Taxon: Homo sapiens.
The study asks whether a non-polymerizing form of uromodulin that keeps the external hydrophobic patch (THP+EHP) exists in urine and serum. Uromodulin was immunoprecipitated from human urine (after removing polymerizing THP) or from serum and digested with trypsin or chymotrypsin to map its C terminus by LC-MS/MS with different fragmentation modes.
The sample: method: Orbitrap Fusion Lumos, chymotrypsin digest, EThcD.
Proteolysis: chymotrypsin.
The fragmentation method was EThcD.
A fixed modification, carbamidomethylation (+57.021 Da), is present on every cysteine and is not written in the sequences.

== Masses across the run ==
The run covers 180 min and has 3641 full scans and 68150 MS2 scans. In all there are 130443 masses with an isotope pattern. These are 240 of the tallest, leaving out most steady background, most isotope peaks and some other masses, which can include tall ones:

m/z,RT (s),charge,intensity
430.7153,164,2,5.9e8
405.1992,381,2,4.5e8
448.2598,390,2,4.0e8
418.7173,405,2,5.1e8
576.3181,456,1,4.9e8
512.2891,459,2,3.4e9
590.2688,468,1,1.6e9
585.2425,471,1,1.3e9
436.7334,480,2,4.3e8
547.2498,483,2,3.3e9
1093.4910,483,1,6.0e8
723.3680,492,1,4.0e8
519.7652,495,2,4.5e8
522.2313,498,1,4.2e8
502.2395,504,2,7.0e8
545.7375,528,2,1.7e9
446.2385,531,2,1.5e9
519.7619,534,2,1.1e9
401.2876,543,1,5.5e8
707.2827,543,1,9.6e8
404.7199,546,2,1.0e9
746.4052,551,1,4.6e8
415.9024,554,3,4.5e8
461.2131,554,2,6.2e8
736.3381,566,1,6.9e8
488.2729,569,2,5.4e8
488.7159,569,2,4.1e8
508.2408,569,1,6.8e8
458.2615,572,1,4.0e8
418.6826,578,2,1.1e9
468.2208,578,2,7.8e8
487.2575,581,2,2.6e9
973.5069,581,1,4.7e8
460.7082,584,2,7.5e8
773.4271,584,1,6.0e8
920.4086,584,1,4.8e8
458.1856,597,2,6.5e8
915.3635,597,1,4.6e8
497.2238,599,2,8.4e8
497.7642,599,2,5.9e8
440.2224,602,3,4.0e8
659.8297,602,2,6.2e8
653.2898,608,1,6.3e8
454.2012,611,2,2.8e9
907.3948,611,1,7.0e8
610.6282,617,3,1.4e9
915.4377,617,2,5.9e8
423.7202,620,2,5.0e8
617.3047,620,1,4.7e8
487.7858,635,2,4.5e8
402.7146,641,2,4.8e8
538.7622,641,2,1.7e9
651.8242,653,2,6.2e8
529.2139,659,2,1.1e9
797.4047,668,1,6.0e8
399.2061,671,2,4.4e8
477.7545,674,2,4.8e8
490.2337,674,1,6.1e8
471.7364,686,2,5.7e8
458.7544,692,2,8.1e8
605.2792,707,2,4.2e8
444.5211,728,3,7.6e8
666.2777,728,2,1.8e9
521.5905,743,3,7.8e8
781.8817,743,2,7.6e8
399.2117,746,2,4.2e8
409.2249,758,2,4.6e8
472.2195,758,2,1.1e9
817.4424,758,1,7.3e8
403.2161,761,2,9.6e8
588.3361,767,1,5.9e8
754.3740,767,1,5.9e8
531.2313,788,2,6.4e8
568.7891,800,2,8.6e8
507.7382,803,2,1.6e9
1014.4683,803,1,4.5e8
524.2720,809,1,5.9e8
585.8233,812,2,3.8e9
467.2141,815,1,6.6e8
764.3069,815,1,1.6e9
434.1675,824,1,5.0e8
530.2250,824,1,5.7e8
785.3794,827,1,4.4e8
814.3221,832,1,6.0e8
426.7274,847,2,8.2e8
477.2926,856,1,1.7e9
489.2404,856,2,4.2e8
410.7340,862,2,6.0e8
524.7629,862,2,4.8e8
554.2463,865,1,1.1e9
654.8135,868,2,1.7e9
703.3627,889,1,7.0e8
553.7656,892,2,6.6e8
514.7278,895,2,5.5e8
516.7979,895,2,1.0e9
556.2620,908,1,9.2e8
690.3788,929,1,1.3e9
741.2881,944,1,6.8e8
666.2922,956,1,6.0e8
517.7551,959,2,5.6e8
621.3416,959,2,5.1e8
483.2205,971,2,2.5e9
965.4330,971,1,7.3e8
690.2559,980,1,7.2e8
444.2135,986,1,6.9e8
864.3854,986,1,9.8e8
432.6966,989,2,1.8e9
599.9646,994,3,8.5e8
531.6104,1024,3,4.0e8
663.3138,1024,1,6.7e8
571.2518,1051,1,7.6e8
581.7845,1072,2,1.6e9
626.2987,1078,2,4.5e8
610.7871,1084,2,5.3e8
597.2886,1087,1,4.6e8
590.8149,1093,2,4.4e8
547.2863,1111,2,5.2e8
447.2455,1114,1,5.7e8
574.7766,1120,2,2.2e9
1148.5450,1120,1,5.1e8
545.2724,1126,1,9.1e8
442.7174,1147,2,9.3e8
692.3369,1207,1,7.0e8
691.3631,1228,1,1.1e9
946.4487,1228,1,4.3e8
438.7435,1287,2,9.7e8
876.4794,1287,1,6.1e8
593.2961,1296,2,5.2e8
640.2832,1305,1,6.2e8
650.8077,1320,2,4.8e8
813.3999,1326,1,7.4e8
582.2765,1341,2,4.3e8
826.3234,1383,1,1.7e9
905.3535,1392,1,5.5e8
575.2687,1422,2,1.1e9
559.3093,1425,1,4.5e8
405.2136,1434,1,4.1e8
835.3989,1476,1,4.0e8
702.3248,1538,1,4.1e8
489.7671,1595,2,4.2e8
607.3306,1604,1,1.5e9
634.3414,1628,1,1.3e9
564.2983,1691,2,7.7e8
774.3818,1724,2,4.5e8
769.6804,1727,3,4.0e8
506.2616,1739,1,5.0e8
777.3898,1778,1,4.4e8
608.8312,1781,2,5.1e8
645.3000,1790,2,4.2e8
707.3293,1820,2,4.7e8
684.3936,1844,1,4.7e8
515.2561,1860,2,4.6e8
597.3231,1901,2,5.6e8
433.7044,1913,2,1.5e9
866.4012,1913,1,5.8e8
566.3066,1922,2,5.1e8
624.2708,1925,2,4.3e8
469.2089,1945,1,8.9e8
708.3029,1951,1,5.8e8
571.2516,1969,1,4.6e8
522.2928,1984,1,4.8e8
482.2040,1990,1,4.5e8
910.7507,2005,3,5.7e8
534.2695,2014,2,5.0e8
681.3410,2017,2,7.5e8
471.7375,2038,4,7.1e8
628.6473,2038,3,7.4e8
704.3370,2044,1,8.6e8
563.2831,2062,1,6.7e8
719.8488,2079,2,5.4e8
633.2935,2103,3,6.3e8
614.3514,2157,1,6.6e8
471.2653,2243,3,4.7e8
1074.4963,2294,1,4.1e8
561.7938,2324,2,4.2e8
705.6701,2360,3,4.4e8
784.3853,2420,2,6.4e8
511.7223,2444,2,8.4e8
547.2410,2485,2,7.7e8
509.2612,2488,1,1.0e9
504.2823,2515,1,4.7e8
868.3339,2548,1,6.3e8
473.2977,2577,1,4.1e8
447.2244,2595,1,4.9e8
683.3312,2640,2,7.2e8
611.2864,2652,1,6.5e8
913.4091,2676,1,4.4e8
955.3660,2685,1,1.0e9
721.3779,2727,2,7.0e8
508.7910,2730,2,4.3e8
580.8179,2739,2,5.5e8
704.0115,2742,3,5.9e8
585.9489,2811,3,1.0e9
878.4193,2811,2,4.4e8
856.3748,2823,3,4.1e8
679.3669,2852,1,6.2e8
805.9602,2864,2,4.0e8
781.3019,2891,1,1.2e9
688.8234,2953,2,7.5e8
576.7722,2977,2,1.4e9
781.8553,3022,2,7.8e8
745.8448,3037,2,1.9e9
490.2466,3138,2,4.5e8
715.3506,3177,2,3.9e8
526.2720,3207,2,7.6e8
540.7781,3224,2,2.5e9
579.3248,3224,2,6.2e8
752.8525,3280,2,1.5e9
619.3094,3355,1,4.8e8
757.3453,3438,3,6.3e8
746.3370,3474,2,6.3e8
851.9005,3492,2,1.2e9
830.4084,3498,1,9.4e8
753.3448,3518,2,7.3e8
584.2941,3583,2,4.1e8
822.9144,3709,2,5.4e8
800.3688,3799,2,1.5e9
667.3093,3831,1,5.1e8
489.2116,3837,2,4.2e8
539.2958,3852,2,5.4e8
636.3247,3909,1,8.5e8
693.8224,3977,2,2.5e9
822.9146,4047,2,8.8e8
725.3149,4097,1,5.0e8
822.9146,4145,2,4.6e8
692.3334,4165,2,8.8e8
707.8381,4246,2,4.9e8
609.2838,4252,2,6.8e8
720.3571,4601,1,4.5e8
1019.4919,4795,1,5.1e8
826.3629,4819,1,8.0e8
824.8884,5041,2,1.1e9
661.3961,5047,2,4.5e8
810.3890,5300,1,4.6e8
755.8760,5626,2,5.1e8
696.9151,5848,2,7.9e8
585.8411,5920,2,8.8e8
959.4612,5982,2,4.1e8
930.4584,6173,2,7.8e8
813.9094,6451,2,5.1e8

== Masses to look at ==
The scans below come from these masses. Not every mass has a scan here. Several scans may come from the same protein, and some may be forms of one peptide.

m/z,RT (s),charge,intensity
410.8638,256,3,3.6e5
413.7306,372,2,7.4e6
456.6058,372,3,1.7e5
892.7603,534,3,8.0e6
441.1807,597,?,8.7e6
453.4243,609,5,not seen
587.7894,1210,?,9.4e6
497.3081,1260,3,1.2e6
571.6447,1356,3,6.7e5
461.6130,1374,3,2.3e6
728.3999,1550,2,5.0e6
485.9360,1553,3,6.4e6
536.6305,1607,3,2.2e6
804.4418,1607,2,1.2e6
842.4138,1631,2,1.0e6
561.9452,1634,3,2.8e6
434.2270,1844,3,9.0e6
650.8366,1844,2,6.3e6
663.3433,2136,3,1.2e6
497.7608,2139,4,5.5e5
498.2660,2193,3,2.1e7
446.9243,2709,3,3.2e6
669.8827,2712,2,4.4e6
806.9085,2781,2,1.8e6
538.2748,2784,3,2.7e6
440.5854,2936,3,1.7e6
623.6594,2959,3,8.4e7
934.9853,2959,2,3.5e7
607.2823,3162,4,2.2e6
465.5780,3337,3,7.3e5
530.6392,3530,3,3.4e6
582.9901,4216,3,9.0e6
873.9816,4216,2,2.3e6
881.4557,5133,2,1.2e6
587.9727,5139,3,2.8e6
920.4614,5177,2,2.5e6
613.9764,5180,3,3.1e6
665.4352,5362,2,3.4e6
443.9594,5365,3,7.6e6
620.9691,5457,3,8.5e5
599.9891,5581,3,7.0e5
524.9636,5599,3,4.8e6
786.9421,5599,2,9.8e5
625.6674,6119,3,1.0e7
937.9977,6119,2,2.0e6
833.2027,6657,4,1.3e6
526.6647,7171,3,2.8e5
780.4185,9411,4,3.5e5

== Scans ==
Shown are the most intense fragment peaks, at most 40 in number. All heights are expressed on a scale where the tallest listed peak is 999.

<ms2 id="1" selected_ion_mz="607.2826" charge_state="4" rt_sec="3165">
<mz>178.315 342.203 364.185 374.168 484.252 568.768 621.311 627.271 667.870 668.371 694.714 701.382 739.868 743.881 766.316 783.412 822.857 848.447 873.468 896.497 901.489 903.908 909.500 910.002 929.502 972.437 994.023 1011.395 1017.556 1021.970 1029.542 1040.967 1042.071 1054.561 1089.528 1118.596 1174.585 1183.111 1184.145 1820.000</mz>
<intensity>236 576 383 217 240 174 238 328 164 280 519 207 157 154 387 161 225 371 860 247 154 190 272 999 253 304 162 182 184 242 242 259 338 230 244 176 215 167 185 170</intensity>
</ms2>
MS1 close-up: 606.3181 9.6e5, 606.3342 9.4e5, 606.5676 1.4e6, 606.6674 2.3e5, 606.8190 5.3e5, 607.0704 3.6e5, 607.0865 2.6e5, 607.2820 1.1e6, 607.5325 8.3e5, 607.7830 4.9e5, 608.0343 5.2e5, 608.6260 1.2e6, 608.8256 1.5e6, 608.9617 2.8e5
What each peak is: 783.412 [z7], 896.497 [z8], 1174.585 [z10], 903.908 [z15(2+)], 972.437 [z16(2+)], 1040.967 [z17(2+)], 484.252 [c4], 621.311 [c5], 1011.395 [c8], 627.271 [c10(2+)], 766.316 [c12(2+)], 822.857 [c13(2+)], 1021.970 [c16(2+)]
Suggested sequence: SLEHHDDCNKDYLEIRDGPL (90%)

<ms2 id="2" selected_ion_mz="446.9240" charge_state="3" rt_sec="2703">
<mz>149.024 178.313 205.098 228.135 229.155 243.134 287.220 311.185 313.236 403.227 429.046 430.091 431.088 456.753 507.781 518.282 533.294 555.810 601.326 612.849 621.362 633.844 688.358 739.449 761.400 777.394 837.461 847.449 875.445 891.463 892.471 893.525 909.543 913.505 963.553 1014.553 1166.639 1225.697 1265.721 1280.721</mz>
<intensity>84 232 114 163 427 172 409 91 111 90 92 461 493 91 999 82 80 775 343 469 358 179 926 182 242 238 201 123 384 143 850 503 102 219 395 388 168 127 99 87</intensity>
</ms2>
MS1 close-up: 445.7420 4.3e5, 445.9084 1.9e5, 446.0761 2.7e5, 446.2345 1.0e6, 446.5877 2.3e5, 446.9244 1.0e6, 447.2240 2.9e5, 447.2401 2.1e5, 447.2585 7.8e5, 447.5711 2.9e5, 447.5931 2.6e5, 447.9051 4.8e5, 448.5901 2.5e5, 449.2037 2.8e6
What each peak is: 229.155 [y2], 909.543 [y9], 739.449 [z7], 893.525 [z9], 1166.639 [z11], 555.810 [b10(2+)], 287.220 [c2], 601.326 [c5], 688.358 [c6], 913.505 [c8], 1014.553 [c9], 507.781 [c9(2+)], 612.849 [c11(2+)]
Suggested sequence: RLCGPSKPTLPL (99%)

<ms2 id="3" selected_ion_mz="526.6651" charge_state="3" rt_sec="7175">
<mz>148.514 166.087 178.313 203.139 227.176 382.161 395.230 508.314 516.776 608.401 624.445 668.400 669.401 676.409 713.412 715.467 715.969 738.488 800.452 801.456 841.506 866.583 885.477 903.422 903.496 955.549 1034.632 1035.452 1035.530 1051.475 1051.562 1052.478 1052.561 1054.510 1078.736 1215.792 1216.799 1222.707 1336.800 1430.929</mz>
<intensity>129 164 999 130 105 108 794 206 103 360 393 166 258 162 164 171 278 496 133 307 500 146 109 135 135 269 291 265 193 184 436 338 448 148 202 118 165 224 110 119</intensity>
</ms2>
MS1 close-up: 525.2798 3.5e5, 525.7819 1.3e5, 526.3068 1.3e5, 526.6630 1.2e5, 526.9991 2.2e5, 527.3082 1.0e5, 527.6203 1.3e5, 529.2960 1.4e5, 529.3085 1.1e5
What each peak is: 166.087 [y1], 676.409 [y12(2+)], 713.412 [z6], 841.506 [z7], 955.549 [z8], 1222.707 [z11], 668.400 [z12(2+)], 227.176 [b2], 624.445 [c6], 738.488 [c7], 866.583 [c8], 1078.736 [c10], 1215.792 [c11], 608.401 [c11(2+)], 715.467 [c13(2+)], 1336.800 [z12+1], 715.969 [c13(2+) M+1], 1216.799 [c11 M+1]
Suggested sequence: IIIAPVNKVIHLTF (99%)

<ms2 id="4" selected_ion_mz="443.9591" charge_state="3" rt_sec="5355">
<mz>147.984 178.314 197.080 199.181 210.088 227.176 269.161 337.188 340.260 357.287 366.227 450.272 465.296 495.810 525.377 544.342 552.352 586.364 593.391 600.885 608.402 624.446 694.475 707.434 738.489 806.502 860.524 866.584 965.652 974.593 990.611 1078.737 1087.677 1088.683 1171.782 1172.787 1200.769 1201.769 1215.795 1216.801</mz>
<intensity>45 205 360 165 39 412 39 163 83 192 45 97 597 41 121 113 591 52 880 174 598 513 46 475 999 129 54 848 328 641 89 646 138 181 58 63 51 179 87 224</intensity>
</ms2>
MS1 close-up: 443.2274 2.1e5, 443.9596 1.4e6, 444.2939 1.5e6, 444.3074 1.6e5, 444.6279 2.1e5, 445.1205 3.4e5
Compared with scan 3, this peptide measures about 248.12 Da lighter. Shared peaks include scan 3's b2, c6, c7, c8, c10, c11 and c11(2+). Shifted by that mass, divided by the ion's charge: scan 3's y12(2+) to 552.352 (y10(2+) here), z6 to 465.296 (z4 here), z7 to 593.391 (z5 here), z8 to 707.434 (z6 here), z11 to 974.593 (z9 here).
What each peak is: 269.161 [y2], 990.611 [y9], 495.810 [y9(2+)], 552.352 [y10(2+)], 366.227 [z3], 465.296 [z4], 593.391 [z5], 707.434 [z6], 806.502 [z7], 974.593 [z9], 1087.677 [z10], 544.342 [z10(2+)], 1200.769 [z11], 600.885 [z11(2+)], 227.176 [b2], 340.260 [b3], 357.287 [c3], 525.377 [c5], 624.446 [c6], 738.489 [c7], 866.584 [c8], 965.652 [c9], 1078.737 [c10], 1215.795 [c11], 608.402 [c11(2+)], 1088.683 [z10+1], 1201.769 [z11+1], 199.181 [a2]
Suggested sequence: IIIAPVNKVIHL (99%)

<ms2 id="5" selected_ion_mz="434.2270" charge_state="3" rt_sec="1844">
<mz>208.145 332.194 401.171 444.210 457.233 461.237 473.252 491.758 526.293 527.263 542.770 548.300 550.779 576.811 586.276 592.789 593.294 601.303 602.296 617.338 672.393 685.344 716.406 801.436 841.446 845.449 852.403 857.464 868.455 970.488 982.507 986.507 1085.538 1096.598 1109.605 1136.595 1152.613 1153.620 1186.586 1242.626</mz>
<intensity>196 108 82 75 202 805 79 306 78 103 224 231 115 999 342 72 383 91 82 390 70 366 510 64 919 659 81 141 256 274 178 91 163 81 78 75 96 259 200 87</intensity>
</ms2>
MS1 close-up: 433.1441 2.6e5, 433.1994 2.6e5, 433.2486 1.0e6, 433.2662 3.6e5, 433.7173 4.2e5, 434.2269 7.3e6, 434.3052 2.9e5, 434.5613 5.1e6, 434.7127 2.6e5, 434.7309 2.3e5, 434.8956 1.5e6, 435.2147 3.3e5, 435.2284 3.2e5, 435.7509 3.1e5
What each peak is: 473.252 [y4], 602.296 [y5], 857.464 [y7], 986.507 [y8], 550.779 [y9(2+)], 601.303 [y10(2+)], 457.233 [z4], 586.276 [z5], 685.344 [z6], 841.446 [z7], 970.488 [z8], 542.770 [z9(2+)], 593.294 [z10(2+)], 444.210 [b4], 332.194 [c3], 461.237 [c4], 617.338 [c5], 716.406 [c6], 845.449 [c7], 982.507 [c8], 491.758 [c8(2+)], 548.300 [c9(2+)], 1152.613 [c10], 576.811 [c10(2+)], 592.789 [y10-17(2+)], 1085.538 [z9+1], 1186.586 [z10+1]
Suggested sequence: VTNERVEHIGF (99%)

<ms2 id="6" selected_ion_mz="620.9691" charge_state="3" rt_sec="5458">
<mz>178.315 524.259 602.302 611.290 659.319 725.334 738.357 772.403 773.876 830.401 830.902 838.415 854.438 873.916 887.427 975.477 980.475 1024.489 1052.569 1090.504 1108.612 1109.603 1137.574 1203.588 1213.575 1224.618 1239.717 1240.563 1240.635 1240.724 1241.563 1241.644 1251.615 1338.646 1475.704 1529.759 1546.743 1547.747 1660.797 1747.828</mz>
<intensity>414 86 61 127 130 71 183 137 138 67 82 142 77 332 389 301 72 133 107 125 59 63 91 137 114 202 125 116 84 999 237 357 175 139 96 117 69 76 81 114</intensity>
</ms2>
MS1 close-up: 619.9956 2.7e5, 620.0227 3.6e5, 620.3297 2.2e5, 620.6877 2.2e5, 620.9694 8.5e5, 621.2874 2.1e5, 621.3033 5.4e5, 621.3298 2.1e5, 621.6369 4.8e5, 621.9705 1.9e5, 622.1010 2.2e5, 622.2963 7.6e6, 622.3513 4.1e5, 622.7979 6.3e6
What each peak is: 854.438 [y8], 524.259 [z5], 611.290 [z6], 725.334 [z7], 838.415 [z8], 975.477 [z9], 1090.504 [z10], 1203.588 [z11], 602.302 [z11(2+)], 830.401 [z15(2+)], 659.319 [c6], 772.403 [c7], 887.427 [c8], 1024.489 [c9], 1137.574 [c10], 1251.615 [c11], 1338.646 [c12], 1475.704 [c13], 738.357 [c13(2+)], 1546.743 [c14], 773.876 [c14(2+)], 873.916 [c16(2+)], 1529.759 [z14+1], 1660.797 [z15+1], 830.902 [z15(2+) M+1], 1547.747 [c14 M+1]
Suggested sequence: ANMDPLLDHINSHAAEL (99%)

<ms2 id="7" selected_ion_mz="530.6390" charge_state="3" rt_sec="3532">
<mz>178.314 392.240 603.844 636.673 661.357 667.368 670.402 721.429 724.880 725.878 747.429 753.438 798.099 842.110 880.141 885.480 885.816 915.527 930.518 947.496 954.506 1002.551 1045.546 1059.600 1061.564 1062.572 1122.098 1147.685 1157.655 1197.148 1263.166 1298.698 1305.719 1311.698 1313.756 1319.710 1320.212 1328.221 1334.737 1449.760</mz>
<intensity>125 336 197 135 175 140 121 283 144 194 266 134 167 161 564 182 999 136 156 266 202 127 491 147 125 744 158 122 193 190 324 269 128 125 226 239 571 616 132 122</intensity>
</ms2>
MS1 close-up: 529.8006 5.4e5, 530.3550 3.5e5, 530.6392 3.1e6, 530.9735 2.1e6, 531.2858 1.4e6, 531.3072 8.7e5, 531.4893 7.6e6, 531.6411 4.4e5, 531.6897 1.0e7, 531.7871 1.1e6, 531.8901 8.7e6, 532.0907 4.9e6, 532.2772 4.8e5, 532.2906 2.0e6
What each peak is: 1147.685 [y9], 392.240 [b7(2+)], 915.527 [c8], 1157.655 [c10], 1313.756 [c11], 721.429 [c12(2+)]
Suggested sequence: QLNSKLVDLERKF (98%)

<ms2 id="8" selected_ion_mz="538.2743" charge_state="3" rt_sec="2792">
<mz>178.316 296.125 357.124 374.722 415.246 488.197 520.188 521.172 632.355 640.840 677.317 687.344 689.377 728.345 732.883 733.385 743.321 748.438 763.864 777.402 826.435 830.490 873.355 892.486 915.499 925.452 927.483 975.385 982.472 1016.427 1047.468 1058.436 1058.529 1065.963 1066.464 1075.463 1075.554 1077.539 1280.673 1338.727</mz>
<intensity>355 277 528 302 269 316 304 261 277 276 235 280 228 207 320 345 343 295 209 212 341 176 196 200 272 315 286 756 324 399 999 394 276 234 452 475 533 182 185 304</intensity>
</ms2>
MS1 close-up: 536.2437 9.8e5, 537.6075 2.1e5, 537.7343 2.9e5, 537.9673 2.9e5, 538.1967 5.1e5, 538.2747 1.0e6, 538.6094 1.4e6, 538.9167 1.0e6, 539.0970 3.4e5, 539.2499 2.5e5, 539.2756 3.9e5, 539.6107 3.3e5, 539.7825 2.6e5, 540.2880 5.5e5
What each peak is: 632.355 [z6], 689.377 [z7], 826.435 [z8], 927.483 [z9], 687.344 [c7], 925.452 [c9], 982.472 [c10], 1280.673 [c13], 640.840 [c13(2+)], 732.883 [c15(2+)], 733.385 [c15(2+) M+1]
Suggested sequence: GNDNIVGTHGKVASPF (90%)

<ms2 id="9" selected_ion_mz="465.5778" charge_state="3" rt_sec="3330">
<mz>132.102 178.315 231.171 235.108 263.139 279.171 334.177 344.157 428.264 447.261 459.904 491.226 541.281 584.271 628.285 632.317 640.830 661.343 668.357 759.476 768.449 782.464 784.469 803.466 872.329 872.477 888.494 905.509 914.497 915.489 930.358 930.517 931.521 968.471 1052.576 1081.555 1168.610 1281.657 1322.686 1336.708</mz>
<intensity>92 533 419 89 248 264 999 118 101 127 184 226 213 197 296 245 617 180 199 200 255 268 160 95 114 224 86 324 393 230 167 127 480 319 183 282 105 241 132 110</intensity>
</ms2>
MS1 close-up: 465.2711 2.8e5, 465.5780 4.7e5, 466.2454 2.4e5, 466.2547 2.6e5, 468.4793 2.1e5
What each peak is: 132.102 [y1], 784.469 [y7], 428.264 [z4], 768.449 [z7], 905.509 [z8], 1052.576 [z9], 661.343 [z12(2+)], 632.317 [b12(2+)], 344.157 [c4], 491.226 [c5], 628.285 [c6], 968.471 [c9], 1081.555 [c10], 541.281 [c10(2+)], 1168.610 [z10+1], 1322.686 [z12+1], 459.904 [precursor-17(3+)]
Suggested sequence: GGPDFHSPRIAQL (99%)

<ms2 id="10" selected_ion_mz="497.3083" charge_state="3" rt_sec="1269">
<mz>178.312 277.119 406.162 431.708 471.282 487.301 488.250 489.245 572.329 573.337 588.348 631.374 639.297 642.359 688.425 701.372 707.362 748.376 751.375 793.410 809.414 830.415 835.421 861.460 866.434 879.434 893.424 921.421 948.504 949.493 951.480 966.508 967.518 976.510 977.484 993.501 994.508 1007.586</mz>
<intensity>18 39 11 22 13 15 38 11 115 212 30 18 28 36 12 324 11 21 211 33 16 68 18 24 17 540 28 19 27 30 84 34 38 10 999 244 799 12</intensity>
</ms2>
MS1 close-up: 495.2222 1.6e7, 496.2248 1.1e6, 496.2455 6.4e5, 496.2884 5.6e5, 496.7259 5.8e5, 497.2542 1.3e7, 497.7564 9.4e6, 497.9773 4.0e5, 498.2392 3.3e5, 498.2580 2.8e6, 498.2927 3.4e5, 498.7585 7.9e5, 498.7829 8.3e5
What each peak is: 631.374 [z10(2+)], 1007.586 [c8], 688.425 [c11(2+)]
Suggested sequence: VIRVDRNHRVLL (90%)

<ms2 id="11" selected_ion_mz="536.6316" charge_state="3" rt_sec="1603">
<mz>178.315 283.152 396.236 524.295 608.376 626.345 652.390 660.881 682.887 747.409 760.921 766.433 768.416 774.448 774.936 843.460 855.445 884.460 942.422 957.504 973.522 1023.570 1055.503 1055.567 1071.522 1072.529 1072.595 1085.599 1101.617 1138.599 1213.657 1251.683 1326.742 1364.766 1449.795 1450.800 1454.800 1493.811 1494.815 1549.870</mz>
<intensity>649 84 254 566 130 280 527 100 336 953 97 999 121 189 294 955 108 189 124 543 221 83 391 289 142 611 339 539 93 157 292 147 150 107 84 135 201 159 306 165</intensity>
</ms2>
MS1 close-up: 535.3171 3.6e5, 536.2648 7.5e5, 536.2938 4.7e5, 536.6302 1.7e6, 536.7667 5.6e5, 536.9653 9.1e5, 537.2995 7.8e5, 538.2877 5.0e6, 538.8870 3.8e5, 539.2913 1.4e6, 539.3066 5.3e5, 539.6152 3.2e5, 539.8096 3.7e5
What each peak is: 973.522 [y8], 1101.617 [y9], 843.460 [z7], 957.504 [z8], 1085.599 [z9], 1213.657 [z10], 1326.742 [z11], 1454.800 [z12], 283.152 [c2], 396.236 [c3], 524.295 [c4], 652.390 [c5], 766.433 [c6], 1023.570 [c8], 1138.599 [c9], 1251.683 [c10], 626.345 [c10(2+)], 1364.766 [c11], 682.887 [c11(2+)], 1493.811 [c12], 747.409 [c12(2+)]
Suggested sequence: HQIQKNKEDIIEL (99%)

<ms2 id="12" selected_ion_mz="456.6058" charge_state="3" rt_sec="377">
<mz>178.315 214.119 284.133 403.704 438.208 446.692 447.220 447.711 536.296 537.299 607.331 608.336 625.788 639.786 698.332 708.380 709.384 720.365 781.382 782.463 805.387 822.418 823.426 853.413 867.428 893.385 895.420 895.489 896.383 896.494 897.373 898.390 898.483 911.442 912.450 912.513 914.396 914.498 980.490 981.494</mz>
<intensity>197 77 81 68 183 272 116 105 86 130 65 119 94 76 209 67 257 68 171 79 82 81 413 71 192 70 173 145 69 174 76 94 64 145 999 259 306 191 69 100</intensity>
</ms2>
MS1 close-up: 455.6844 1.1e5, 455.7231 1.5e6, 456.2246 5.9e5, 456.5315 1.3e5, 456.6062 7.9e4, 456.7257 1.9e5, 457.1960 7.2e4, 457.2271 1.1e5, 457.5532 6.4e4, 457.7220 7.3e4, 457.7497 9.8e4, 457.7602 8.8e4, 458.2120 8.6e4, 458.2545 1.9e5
What each peak is: none made
Suggested sequence: no peptide assigned

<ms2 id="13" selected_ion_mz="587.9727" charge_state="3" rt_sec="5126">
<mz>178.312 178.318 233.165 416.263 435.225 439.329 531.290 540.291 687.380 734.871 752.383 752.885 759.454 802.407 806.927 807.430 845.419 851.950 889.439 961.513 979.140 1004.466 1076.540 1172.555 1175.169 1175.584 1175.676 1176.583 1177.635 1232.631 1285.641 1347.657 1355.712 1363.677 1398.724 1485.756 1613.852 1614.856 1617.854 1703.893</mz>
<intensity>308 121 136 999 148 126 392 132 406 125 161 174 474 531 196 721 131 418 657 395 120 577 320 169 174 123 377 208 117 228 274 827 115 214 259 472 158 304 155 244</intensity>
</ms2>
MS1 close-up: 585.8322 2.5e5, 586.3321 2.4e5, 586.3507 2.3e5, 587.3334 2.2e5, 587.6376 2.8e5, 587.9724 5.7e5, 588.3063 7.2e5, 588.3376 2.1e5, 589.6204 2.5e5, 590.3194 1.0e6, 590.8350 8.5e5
What each peak is: 1363.677 [y13], 759.454 [z7], 961.513 [z9], 1076.540 [z10], 1232.631 [z12], 1347.657 [z13], 752.383 [z14(2+)], 734.871 [b14(2+)], 416.263 [c3], 531.290 [c4], 687.380 [c6], 802.407 [c7], 889.439 [c8], 1004.466 [c9], 1172.555 [c11], 1285.641 [c12], 1398.724 [c13], 1485.756 [c14], 1613.852 [c15], 807.430 [c15(2+)], 1614.856 [y15-18], 1617.854 [z15+1], 752.885 [z14(2+) M+1]
Suggested sequence: ELRDGVDSDAPILSKF (99%)

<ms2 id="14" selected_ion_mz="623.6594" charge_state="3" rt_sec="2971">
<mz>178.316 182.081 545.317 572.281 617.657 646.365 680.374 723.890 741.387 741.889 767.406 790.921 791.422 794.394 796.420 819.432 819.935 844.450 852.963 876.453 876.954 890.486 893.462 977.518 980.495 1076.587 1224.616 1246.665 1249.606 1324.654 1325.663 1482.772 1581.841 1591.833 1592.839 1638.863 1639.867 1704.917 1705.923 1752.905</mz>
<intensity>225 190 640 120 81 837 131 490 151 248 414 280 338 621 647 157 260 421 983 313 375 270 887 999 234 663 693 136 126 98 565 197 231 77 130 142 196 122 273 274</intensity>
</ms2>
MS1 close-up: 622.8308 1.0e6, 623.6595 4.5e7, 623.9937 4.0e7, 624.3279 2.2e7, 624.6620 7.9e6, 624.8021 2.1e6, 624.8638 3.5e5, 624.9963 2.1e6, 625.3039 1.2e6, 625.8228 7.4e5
What each peak is: 182.081 [y1], 794.394 [z7], 893.462 [z8], 980.495 [z9], 1224.616 [z11], 1325.663 [z12], 741.387 [z13(2+)], 790.921 [z14(2+)], 819.432 [z15(2+)], 876.453 [z16(2+)], 844.450 [b16(2+)], 545.317 [c5], 646.365 [c6], 890.486 [c8], 977.518 [c9], 1076.587 [c10], 1591.833 [c15], 796.420 [c15(2+)], 1704.917 [c16], 852.963 [c16(2+)], 1324.654 [y12-17], 1482.772 [z13+1], 1581.841 [z14+1], 1638.863 [z15+1], 1752.905 [z16+1], 617.657 [precursor-18(3+)], 741.889 [z13(2+) M+1], 791.422 [z14(2+) M+1], 819.935 [z15(2+) M+1], 876.954 [z16(2+) M+1], 1592.839 [c15 M+1], 1639.867 [z15+1 M+1]
Suggested sequence: TNGVRTFPSVRQSSGLY (99%)

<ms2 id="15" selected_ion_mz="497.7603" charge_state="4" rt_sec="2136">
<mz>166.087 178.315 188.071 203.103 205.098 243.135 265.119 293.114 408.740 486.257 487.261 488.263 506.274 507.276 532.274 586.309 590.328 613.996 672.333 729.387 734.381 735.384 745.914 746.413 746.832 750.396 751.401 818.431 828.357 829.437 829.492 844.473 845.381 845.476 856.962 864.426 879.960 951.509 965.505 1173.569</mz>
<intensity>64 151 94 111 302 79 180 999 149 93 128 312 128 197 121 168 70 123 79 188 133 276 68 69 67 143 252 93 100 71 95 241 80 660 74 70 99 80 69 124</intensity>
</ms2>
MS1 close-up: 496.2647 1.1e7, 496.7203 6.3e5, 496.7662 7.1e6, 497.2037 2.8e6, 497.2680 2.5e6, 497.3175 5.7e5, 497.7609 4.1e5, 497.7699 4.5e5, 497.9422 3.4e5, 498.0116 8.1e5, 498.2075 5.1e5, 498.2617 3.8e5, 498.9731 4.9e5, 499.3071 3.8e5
What each peak is: 166.087 [y1], 818.431 [z7], 1173.569 [z10], 729.387 [z12(2+)], 532.274 [c5], 408.740 [c7(2+)], 586.309 [c10(2+)], 672.333 [c12(2+)], 613.996 [c16(3+)]
Suggested sequence: VDTAQRKEPEDGRLVQF (90%)

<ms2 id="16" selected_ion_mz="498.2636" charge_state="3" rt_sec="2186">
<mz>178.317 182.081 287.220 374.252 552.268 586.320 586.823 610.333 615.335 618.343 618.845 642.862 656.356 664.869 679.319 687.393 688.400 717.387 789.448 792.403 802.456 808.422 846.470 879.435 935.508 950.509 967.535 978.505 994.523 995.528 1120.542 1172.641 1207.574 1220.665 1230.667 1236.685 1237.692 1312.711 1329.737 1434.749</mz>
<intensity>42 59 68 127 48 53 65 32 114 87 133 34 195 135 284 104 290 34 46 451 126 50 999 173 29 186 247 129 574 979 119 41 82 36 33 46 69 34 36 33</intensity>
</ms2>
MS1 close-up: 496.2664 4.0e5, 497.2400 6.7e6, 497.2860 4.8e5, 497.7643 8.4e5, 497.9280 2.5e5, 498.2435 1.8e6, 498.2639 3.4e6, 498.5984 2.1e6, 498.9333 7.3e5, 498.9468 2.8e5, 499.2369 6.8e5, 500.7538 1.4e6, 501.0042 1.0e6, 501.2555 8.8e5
What each peak is: 182.081 [y1], 552.268 [y5], 1120.542 [z10], 1207.574 [z11], 656.356 [b12(2+)], 287.220 [c2], 374.252 [c3], 1172.641 [c10], 586.823 [c10(2+)], 615.335 [c11(2+)], 664.869 [c12(2+)]
Suggested sequence: RISRVEAEDVGVY (99%)

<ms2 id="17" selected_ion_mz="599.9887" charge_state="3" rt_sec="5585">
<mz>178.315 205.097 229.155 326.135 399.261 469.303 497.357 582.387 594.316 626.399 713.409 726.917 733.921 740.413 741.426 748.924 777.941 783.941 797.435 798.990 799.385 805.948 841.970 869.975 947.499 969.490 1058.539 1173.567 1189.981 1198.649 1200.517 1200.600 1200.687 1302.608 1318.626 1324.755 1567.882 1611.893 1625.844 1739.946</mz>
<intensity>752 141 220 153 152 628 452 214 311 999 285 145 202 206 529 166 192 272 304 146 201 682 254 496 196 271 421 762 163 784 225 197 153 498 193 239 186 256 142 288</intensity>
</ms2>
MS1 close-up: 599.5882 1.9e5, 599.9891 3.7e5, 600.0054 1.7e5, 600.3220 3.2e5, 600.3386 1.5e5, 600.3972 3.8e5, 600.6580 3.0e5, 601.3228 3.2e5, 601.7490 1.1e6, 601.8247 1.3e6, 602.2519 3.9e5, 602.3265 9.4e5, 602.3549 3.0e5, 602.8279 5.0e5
What each peak is: 205.097 [y1], 1318.626 [y11], 1058.539 [z9], 1173.567 [z10], 1302.608 [z11], 1625.844 [z14], 740.413 [b13(2+)], 797.435 [b14(2+)], 497.357 [c4], 626.399 [c5], 741.426 [c6], 1324.755 [c11], 713.409 [c12(2+)], 748.924 [c13(2+)], 805.948 [c14(2+)], 594.316 [precursor-17(3+)]
Suggested sequence: RIPIEDKDLINTANW (99%)

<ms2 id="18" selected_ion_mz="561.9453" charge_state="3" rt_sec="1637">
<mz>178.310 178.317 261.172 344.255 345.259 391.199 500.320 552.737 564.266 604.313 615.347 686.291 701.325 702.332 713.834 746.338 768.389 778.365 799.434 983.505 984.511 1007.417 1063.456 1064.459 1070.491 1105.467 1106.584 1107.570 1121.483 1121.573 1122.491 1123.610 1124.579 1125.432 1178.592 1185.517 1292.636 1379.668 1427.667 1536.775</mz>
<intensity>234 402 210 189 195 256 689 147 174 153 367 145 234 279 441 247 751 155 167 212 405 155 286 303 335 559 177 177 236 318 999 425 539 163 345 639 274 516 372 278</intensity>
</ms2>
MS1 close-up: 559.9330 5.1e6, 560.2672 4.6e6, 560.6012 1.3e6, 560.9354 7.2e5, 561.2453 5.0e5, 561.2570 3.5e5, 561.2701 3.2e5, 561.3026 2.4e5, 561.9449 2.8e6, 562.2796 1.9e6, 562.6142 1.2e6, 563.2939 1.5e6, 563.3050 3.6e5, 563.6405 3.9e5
What each peak is: 564.266 [z5], 701.325 [z6], 1070.491 [z10], 1185.517 [z11], 713.834 [z13(2+)], 500.320 [c4], 615.347 [c5], 799.434 [c7], 984.511 [c9], 1121.573 [c10], 1178.592 [c11], 1292.636 [c12], 1379.668 [c13], 768.389 [c14(2+)], 702.332 [z6+1], 1427.667 [z13+1], 983.505 [c9-1]
Suggested sequence: LQLQDSPQGHGNSRF (99%)

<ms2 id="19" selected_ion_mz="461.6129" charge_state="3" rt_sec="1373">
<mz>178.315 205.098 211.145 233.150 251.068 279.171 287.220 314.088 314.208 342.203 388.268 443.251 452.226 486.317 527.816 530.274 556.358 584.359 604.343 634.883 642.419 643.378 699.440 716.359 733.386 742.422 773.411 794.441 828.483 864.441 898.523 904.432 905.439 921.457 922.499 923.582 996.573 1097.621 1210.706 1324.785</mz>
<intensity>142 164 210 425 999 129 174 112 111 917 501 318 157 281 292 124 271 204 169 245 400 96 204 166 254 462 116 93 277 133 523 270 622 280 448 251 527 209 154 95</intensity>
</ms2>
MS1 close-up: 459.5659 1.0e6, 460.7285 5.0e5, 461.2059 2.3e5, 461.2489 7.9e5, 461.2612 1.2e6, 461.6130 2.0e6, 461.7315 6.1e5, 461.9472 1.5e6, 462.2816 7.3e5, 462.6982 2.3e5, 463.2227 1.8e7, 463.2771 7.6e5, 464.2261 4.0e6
What each peak is: 233.150 [y2], 486.317 [z4], 642.419 [z5], 699.440 [z6], 828.483 [z7], 996.573 [z9], 1097.621 [z10], 1210.706 [z11], 287.220 [c2], 388.268 [c3], 556.358 [c5], 742.422 [c7], 898.523 [c8], 527.816 [c9(2+)], 584.359 [c10(2+)], 634.883 [c11(2+)]
Suggested sequence: RITAPEGRRITL (99%)

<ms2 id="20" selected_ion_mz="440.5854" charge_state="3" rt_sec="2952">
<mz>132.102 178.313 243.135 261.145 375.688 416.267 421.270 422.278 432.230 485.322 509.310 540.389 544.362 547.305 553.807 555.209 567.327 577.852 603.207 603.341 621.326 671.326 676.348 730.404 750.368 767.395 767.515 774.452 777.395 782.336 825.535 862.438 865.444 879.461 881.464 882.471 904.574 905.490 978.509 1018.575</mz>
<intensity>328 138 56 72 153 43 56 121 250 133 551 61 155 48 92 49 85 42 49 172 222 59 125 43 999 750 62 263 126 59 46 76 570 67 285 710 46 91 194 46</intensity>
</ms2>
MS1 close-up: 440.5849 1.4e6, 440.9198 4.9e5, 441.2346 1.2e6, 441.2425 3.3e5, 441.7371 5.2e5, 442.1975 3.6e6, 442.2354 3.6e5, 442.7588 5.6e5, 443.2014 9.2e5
What each peak is: 132.102 [y1], 547.305 [z5], 676.348 [z6], 777.395 [z7], 905.490 [z8], 1018.575 [z9], 416.267 [c3], 544.362 [c4], 774.452 [c6], 978.509 [c8], 553.807 [c9(2+)], 603.341 [c10(2+)], 432.230 [internal-M(+15.99)GKV]
Suggested sequence: WVIKTEM(+15.99)GKVL (99%)

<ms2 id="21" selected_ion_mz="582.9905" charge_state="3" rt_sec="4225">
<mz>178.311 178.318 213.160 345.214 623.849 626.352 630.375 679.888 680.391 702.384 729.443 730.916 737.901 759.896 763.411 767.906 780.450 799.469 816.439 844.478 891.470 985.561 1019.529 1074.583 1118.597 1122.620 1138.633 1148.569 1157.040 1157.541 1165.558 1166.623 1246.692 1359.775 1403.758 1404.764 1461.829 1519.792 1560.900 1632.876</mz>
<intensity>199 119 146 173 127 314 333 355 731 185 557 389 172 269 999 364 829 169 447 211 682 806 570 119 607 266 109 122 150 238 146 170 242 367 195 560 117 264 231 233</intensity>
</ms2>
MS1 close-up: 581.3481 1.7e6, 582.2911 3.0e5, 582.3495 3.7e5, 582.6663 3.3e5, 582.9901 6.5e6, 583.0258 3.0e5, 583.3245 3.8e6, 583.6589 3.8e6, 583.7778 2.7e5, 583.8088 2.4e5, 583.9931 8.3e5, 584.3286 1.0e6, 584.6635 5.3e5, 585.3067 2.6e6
What each peak is: 1138.633 [y9], 767.906 [y13(2+)], 630.375 [z5], 729.443 [z6], 985.561 [z8], 1122.620 [z9], 1403.758 [z12], 702.384 [z12(2+)], 759.896 [z13(2+)], 816.439 [z14(2+)], 213.160 [b2], 345.214 [c3], 626.352 [c6], 763.411 [c7], 891.470 [c8], 1019.529 [c9], 1118.597 [c10], 1246.692 [c11], 623.849 [c11(2+)], 1359.775 [c12], 680.391 [c12(2+)], 730.916 [c13(2+)], 780.450 [c14(2+)], 1404.764 [z12+1], 1519.792 [z13+1], 1632.876 [z14+1]
Suggested sequence: VIDSPPHQQVKITVW (99%)

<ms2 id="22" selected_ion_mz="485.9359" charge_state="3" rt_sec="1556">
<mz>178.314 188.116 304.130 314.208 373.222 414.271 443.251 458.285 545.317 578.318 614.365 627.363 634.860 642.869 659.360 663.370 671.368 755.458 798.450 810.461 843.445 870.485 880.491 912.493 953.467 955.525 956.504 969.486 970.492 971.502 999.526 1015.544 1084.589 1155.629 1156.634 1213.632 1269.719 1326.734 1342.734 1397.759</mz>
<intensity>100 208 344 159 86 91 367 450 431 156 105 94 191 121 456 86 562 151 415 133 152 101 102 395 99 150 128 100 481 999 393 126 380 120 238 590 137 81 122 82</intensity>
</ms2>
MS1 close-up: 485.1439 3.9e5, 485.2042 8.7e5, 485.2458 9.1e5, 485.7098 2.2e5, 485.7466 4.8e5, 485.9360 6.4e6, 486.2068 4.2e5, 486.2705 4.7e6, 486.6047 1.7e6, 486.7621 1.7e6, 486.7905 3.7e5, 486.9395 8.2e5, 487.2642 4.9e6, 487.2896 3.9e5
What each peak is: 1015.544 [y9], 642.869 [y11(2+)], 373.222 [z3], 614.365 [z5], 798.450 [z7], 912.493 [z8], 999.526 [z9], 1155.629 [z10], 578.318 [z10(2+)], 634.860 [z11(2+)], 663.370 [z12(2+)], 458.285 [c4], 545.317 [c5], 659.360 [c6], 843.445 [c8], 971.502 [c9], 1084.589 [c10], 1213.632 [c11], 1156.634 [z10+1], 1269.719 [z11+1], 1326.734 [z12+1], 970.492 [c9-1]
Suggested sequence: NGIRSNSPQLEKL (99%)

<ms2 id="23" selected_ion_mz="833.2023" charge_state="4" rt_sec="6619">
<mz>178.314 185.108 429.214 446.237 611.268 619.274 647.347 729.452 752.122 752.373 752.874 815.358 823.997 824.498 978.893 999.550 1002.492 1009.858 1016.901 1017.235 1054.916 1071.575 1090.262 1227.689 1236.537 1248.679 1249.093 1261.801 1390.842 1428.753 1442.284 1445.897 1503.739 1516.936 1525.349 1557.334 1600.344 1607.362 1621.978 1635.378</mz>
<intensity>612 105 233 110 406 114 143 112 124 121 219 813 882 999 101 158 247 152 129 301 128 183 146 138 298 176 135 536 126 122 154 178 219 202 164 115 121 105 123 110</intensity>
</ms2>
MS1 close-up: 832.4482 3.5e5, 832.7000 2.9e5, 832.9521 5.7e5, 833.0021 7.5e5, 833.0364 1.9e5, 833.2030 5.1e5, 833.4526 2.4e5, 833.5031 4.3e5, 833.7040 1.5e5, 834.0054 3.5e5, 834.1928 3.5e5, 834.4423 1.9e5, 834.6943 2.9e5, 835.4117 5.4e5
What each peak is: none made
Suggested sequence: none found

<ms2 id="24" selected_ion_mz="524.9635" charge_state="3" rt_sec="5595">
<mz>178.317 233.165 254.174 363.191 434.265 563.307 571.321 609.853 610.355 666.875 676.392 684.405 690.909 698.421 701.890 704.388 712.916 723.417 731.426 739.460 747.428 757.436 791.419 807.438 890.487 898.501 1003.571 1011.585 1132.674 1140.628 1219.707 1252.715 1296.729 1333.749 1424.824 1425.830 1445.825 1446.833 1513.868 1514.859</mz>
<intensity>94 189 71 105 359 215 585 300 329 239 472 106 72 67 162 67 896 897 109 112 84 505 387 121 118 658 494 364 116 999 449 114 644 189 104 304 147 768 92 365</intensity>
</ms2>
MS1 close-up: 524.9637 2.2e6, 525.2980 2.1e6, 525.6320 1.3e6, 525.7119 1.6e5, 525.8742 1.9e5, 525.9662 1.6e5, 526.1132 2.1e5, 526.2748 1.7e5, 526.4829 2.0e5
Relative to scan 7, the neutral mass is about 17.03 Da lighter. Shifted by that mass, divided by the ion's charge: that scan's c8 to 898.501, c10 to 1140.628, c11 to 1296.729, c12(2+) to 712.916.
What each peak is: 807.438 [y6], 731.426 [y12(2+)], 434.265 [z3], 563.307 [z4], 676.392 [z5], 791.419 [z6], 890.487 [z7], 1003.571 [z8], 609.853 [z10(2+)], 666.875 [z11(2+)], 1445.825 [z12], 723.417 [z12(2+)], 571.321 [c5], 684.405 [c6], 898.501 [c8], 1011.585 [c9], 1140.628 [c10], 1296.729 [c11], 1424.824 [c12], 712.916 [c12(2+)], 1132.674 [z9+1], 1219.707 [z10+1], 1333.749 [z11+1], 1446.833 [z12+1], 610.355 [z10(2+) M+1]
Suggested sequence: (-17.03)-QLNSKLVDLERKF (99%)

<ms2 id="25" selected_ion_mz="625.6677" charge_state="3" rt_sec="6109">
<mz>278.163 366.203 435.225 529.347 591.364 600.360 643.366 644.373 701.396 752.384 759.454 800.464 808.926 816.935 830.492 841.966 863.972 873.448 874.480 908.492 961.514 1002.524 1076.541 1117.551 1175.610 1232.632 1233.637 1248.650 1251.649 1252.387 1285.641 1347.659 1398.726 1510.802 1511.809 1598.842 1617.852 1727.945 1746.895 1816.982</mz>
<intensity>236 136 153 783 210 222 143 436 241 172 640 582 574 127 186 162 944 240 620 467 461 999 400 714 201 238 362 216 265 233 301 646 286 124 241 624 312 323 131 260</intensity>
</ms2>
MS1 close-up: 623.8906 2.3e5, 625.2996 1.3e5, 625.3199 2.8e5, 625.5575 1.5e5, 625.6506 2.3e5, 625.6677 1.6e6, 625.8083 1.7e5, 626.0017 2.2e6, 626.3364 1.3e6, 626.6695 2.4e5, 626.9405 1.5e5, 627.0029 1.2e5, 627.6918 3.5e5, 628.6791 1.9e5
Relative to scan 13, the neutral mass is about 113.08 Da heavier. Shared peaks include that scan's z7, z9, z10, z12, z13 and z14(2+). Moved by the same mass: scan 13's c3 to 529.347 (c4 here), c4 to 644.373 (c5 here), c6 to 800.464 (c7 here), c8 to 1002.524 (c9 here), c9 to 1117.551 (c10 here).
What each peak is: 1248.650 [y12], 816.935 [y15(2+)], 278.163 [z2], 591.364 [z5], 759.454 [z7], 874.480 [z8], 961.514 [z9], 1076.541 [z10], 1175.610 [z11], 1232.632 [z12], 1347.659 [z13], 752.384 [z14(2+)], 808.926 [z15(2+)], 873.448 [z16(2+)], 529.347 [c4], 644.373 [c5], 701.396 [c6], 800.464 [c7], 1002.524 [c9], 1117.551 [c10], 1285.641 [c12], 1398.726 [c13], 1511.809 [c14], 1598.842 [c15], 863.972 [c16(2+)], 366.203 [z3+1], 1233.637 [z12+1], 1617.852 [z15+1], 1746.895 [z16+1], 643.366 [c5-1], 1510.802 [c14-1]
Suggested sequence: LELRDGVDSDAPILSKF (99%)

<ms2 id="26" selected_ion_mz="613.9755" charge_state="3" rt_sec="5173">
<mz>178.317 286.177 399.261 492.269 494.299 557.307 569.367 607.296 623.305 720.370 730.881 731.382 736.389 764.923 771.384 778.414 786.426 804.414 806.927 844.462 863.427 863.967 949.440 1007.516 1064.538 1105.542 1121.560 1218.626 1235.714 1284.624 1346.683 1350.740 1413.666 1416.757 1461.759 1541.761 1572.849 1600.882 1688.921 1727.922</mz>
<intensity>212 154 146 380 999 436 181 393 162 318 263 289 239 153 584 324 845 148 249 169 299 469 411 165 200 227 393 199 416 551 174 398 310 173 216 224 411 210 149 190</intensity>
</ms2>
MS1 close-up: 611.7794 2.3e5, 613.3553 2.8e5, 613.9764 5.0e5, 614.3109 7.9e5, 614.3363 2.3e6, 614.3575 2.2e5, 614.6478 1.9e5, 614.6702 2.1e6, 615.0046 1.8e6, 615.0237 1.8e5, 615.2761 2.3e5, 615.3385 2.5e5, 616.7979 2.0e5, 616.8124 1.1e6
What each peak is: 736.389 [y6], 1121.560 [y10], 557.307 [z5], 720.370 [z6], 949.440 [z9], 1105.542 [z10], 1218.626 [z11], 730.881 [z13(2+)], 804.414 [z14(2+)], 623.305 [c5], 1007.516 [c8], 1064.538 [c9], 1284.624 [c11], 1413.666 [c12], 1541.761 [c13], 771.384 [c13(2+)], 863.427 [c15(2+)], 1461.759 [z13+1], 731.382 [z13(2+) M+1]
Suggested sequence: TDFLEIRDGGYEKSPL (99%)

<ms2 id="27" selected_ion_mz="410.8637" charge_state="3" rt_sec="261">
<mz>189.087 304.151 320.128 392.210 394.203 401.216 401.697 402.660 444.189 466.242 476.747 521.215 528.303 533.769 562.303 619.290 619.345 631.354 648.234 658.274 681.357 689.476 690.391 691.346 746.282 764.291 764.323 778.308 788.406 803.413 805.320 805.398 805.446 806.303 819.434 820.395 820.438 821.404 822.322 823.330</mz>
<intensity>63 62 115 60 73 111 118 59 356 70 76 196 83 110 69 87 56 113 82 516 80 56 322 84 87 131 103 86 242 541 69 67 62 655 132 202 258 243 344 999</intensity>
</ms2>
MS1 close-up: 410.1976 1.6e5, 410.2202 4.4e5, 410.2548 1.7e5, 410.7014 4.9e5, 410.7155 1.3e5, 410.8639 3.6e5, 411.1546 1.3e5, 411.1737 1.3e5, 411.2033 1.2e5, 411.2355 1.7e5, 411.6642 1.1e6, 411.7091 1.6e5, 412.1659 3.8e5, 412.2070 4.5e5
What each peak is: 466.242 [c3], 476.747 [c7(2+)], 533.769 [c8(2+)]
Suggested sequence: EYRDKDKNY (80%)

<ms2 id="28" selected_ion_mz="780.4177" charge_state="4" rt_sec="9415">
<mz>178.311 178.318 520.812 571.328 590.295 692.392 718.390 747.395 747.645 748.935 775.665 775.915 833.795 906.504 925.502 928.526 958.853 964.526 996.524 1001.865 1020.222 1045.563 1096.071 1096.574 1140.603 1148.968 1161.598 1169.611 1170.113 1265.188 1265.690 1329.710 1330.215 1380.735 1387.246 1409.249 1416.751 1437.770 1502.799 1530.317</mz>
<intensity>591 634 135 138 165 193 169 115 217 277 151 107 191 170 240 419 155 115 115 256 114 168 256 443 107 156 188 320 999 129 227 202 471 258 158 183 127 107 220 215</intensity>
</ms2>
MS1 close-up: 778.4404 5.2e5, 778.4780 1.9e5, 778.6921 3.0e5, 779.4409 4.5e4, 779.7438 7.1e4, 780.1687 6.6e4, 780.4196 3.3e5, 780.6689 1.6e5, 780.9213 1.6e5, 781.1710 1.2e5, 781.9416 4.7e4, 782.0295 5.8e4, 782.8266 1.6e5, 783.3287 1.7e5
What each peak is: none made
Suggested sequence: none found

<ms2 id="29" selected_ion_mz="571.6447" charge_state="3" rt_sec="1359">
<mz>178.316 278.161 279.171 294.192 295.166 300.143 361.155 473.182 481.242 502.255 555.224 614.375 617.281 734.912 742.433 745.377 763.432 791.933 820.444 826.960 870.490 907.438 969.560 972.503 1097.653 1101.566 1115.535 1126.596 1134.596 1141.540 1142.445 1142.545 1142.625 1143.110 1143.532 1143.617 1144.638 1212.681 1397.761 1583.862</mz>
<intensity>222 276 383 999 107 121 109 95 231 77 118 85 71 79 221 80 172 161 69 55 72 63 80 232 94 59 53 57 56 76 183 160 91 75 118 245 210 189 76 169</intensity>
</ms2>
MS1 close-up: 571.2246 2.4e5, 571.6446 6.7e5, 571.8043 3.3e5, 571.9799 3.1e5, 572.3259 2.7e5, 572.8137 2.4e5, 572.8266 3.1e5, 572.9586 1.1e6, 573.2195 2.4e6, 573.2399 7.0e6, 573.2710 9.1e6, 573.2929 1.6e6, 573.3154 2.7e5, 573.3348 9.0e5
What each peak is: 502.255 [z4], 617.281 [z5], 745.377 [z6], 972.503 [z8], 734.912 [z12(2+)], 791.933 [z13(2+)], 820.444 [z14(2+)], 614.375 [c6], 742.433 [c7], 870.490 [c8], 969.560 [c9], 1097.653 [c10], 1212.681 [c11], 1397.761 [c13], 763.432 [c14(2+)], 1101.566 [z9+1], 1583.862 [z13+1]
Suggested sequence: GGNVIRQQVKDNAKW (99%)

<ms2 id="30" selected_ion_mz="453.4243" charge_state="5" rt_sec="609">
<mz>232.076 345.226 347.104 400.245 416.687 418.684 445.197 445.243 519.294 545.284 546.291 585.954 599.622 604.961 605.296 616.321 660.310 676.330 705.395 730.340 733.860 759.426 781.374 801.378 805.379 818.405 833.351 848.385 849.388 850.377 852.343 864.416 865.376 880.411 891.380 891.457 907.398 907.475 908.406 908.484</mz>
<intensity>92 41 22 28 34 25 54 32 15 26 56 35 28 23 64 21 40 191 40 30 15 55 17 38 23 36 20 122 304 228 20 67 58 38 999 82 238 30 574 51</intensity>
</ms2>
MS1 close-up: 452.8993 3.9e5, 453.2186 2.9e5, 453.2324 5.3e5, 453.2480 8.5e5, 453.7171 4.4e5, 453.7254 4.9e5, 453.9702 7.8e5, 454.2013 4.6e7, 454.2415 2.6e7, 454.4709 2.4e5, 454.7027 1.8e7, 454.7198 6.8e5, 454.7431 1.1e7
What each peak is: none made
Suggested sequence: unknown

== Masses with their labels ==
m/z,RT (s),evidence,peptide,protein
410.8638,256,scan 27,EYRDKDKNY (uncertain),"BLMH, if the peptide is right"
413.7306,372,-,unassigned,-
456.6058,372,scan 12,unassigned,-
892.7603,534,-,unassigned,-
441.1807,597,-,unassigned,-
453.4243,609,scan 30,unassigned,-
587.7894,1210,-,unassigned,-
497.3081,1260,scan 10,VIRVDRNHRVLL,CUBN
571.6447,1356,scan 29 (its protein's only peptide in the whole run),GGNVIRQQVKDNAKW,PSPH (rests on one peptide)
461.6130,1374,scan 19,RITAPEGRRITL,CUBN
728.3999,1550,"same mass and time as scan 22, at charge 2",NGIRSNSPQLEKL,CUBN
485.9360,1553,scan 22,NGIRSNSPQLEKL,CUBN
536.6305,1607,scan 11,HQIQKNKEDIIEL,CUBN
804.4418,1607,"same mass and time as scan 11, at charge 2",HQIQKNKEDIIEL,CUBN
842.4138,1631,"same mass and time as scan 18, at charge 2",LQLQDSPQGHGNSRF,CUBN
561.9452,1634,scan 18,LQLQDSPQGHGNSRF,CUBN
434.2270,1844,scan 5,VTNERVEHIGF,CUBN
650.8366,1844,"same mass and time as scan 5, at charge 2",VTNERVEHIGF,CUBN
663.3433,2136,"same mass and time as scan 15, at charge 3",VDTAQRKEPEDGRLVQF,BLMH
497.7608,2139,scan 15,VDTAQRKEPEDGRLVQF,BLMH
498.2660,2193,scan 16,RISRVEAEDVGVY,-
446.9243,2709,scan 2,RLCGPSKPTLPL,CUBN
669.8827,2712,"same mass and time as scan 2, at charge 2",RLCGPSKPTLPL,CUBN
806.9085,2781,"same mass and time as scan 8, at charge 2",GNDNIVGTHGKVASPF,CUBN
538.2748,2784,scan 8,GNDNIVGTHGKVASPF,CUBN
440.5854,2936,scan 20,WVIKTEM(+15.99)GKVL,CUBN
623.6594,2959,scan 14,TNGVRTFPSVRQSSGLY,-
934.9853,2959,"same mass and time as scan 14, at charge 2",TNGVRTFPSVRQSSGLY,-
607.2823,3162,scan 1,SLEHHDDCNKDYLEIRDGPL,CUBN
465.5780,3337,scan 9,GGPDFHSPRIAQL,CUBN
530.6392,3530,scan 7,QLNSKLVDLERKF,CUBN
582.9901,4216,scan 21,VIDSPPHQQVKITVW,CUBN
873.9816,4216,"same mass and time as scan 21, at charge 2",VIDSPPHQQVKITVW,CUBN
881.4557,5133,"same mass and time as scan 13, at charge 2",ELRDGVDSDAPILSKF,CUBN
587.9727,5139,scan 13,ELRDGVDSDAPILSKF,CUBN
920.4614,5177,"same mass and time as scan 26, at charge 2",TDFLEIRDGGYEKSPL,CUBN
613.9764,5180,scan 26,TDFLEIRDGGYEKSPL,CUBN
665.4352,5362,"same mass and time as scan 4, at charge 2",IIIAPVNKVIHL,CUBN
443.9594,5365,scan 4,IIIAPVNKVIHL,CUBN
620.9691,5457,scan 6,ANMDPLLDHINSHAAEL,MAN2B2
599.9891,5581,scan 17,RIPIEDKDLINTANW,"DSC3, a contaminant"
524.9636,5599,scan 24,(-17.03)-QLNSKLVDLERKF,CUBN
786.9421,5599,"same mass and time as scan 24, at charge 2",(-17.03)-QLNSKLVDLERKF,CUBN
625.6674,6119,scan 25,LELRDGVDSDAPILSKF,CUBN
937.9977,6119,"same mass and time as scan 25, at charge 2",LELRDGVDSDAPILSKF,CUBN
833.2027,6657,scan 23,unassigned,-
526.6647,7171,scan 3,IIIAPVNKVIHLTF,CUBN
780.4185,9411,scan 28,unassigned,-

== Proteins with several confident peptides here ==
- Scans 1, 2, 3, 4, 5, 7, 8, 9, 10, 11, 13, 18, 19, 20, 21, 22, 24, 25 and 26: 18 peptides of Cubilin (CUBN, O60494). These scans cover residues 83-95, 112-124, 502-512, 636-655, 1104-1119, 1453-1465, 1539-1550, 1852-1867, 2280-2296, 2481-2492, 2514-2526, 2647-2658, 2670-2680, 3188-3201, 3309-3323 and 3337-3351 of its 3623 residues.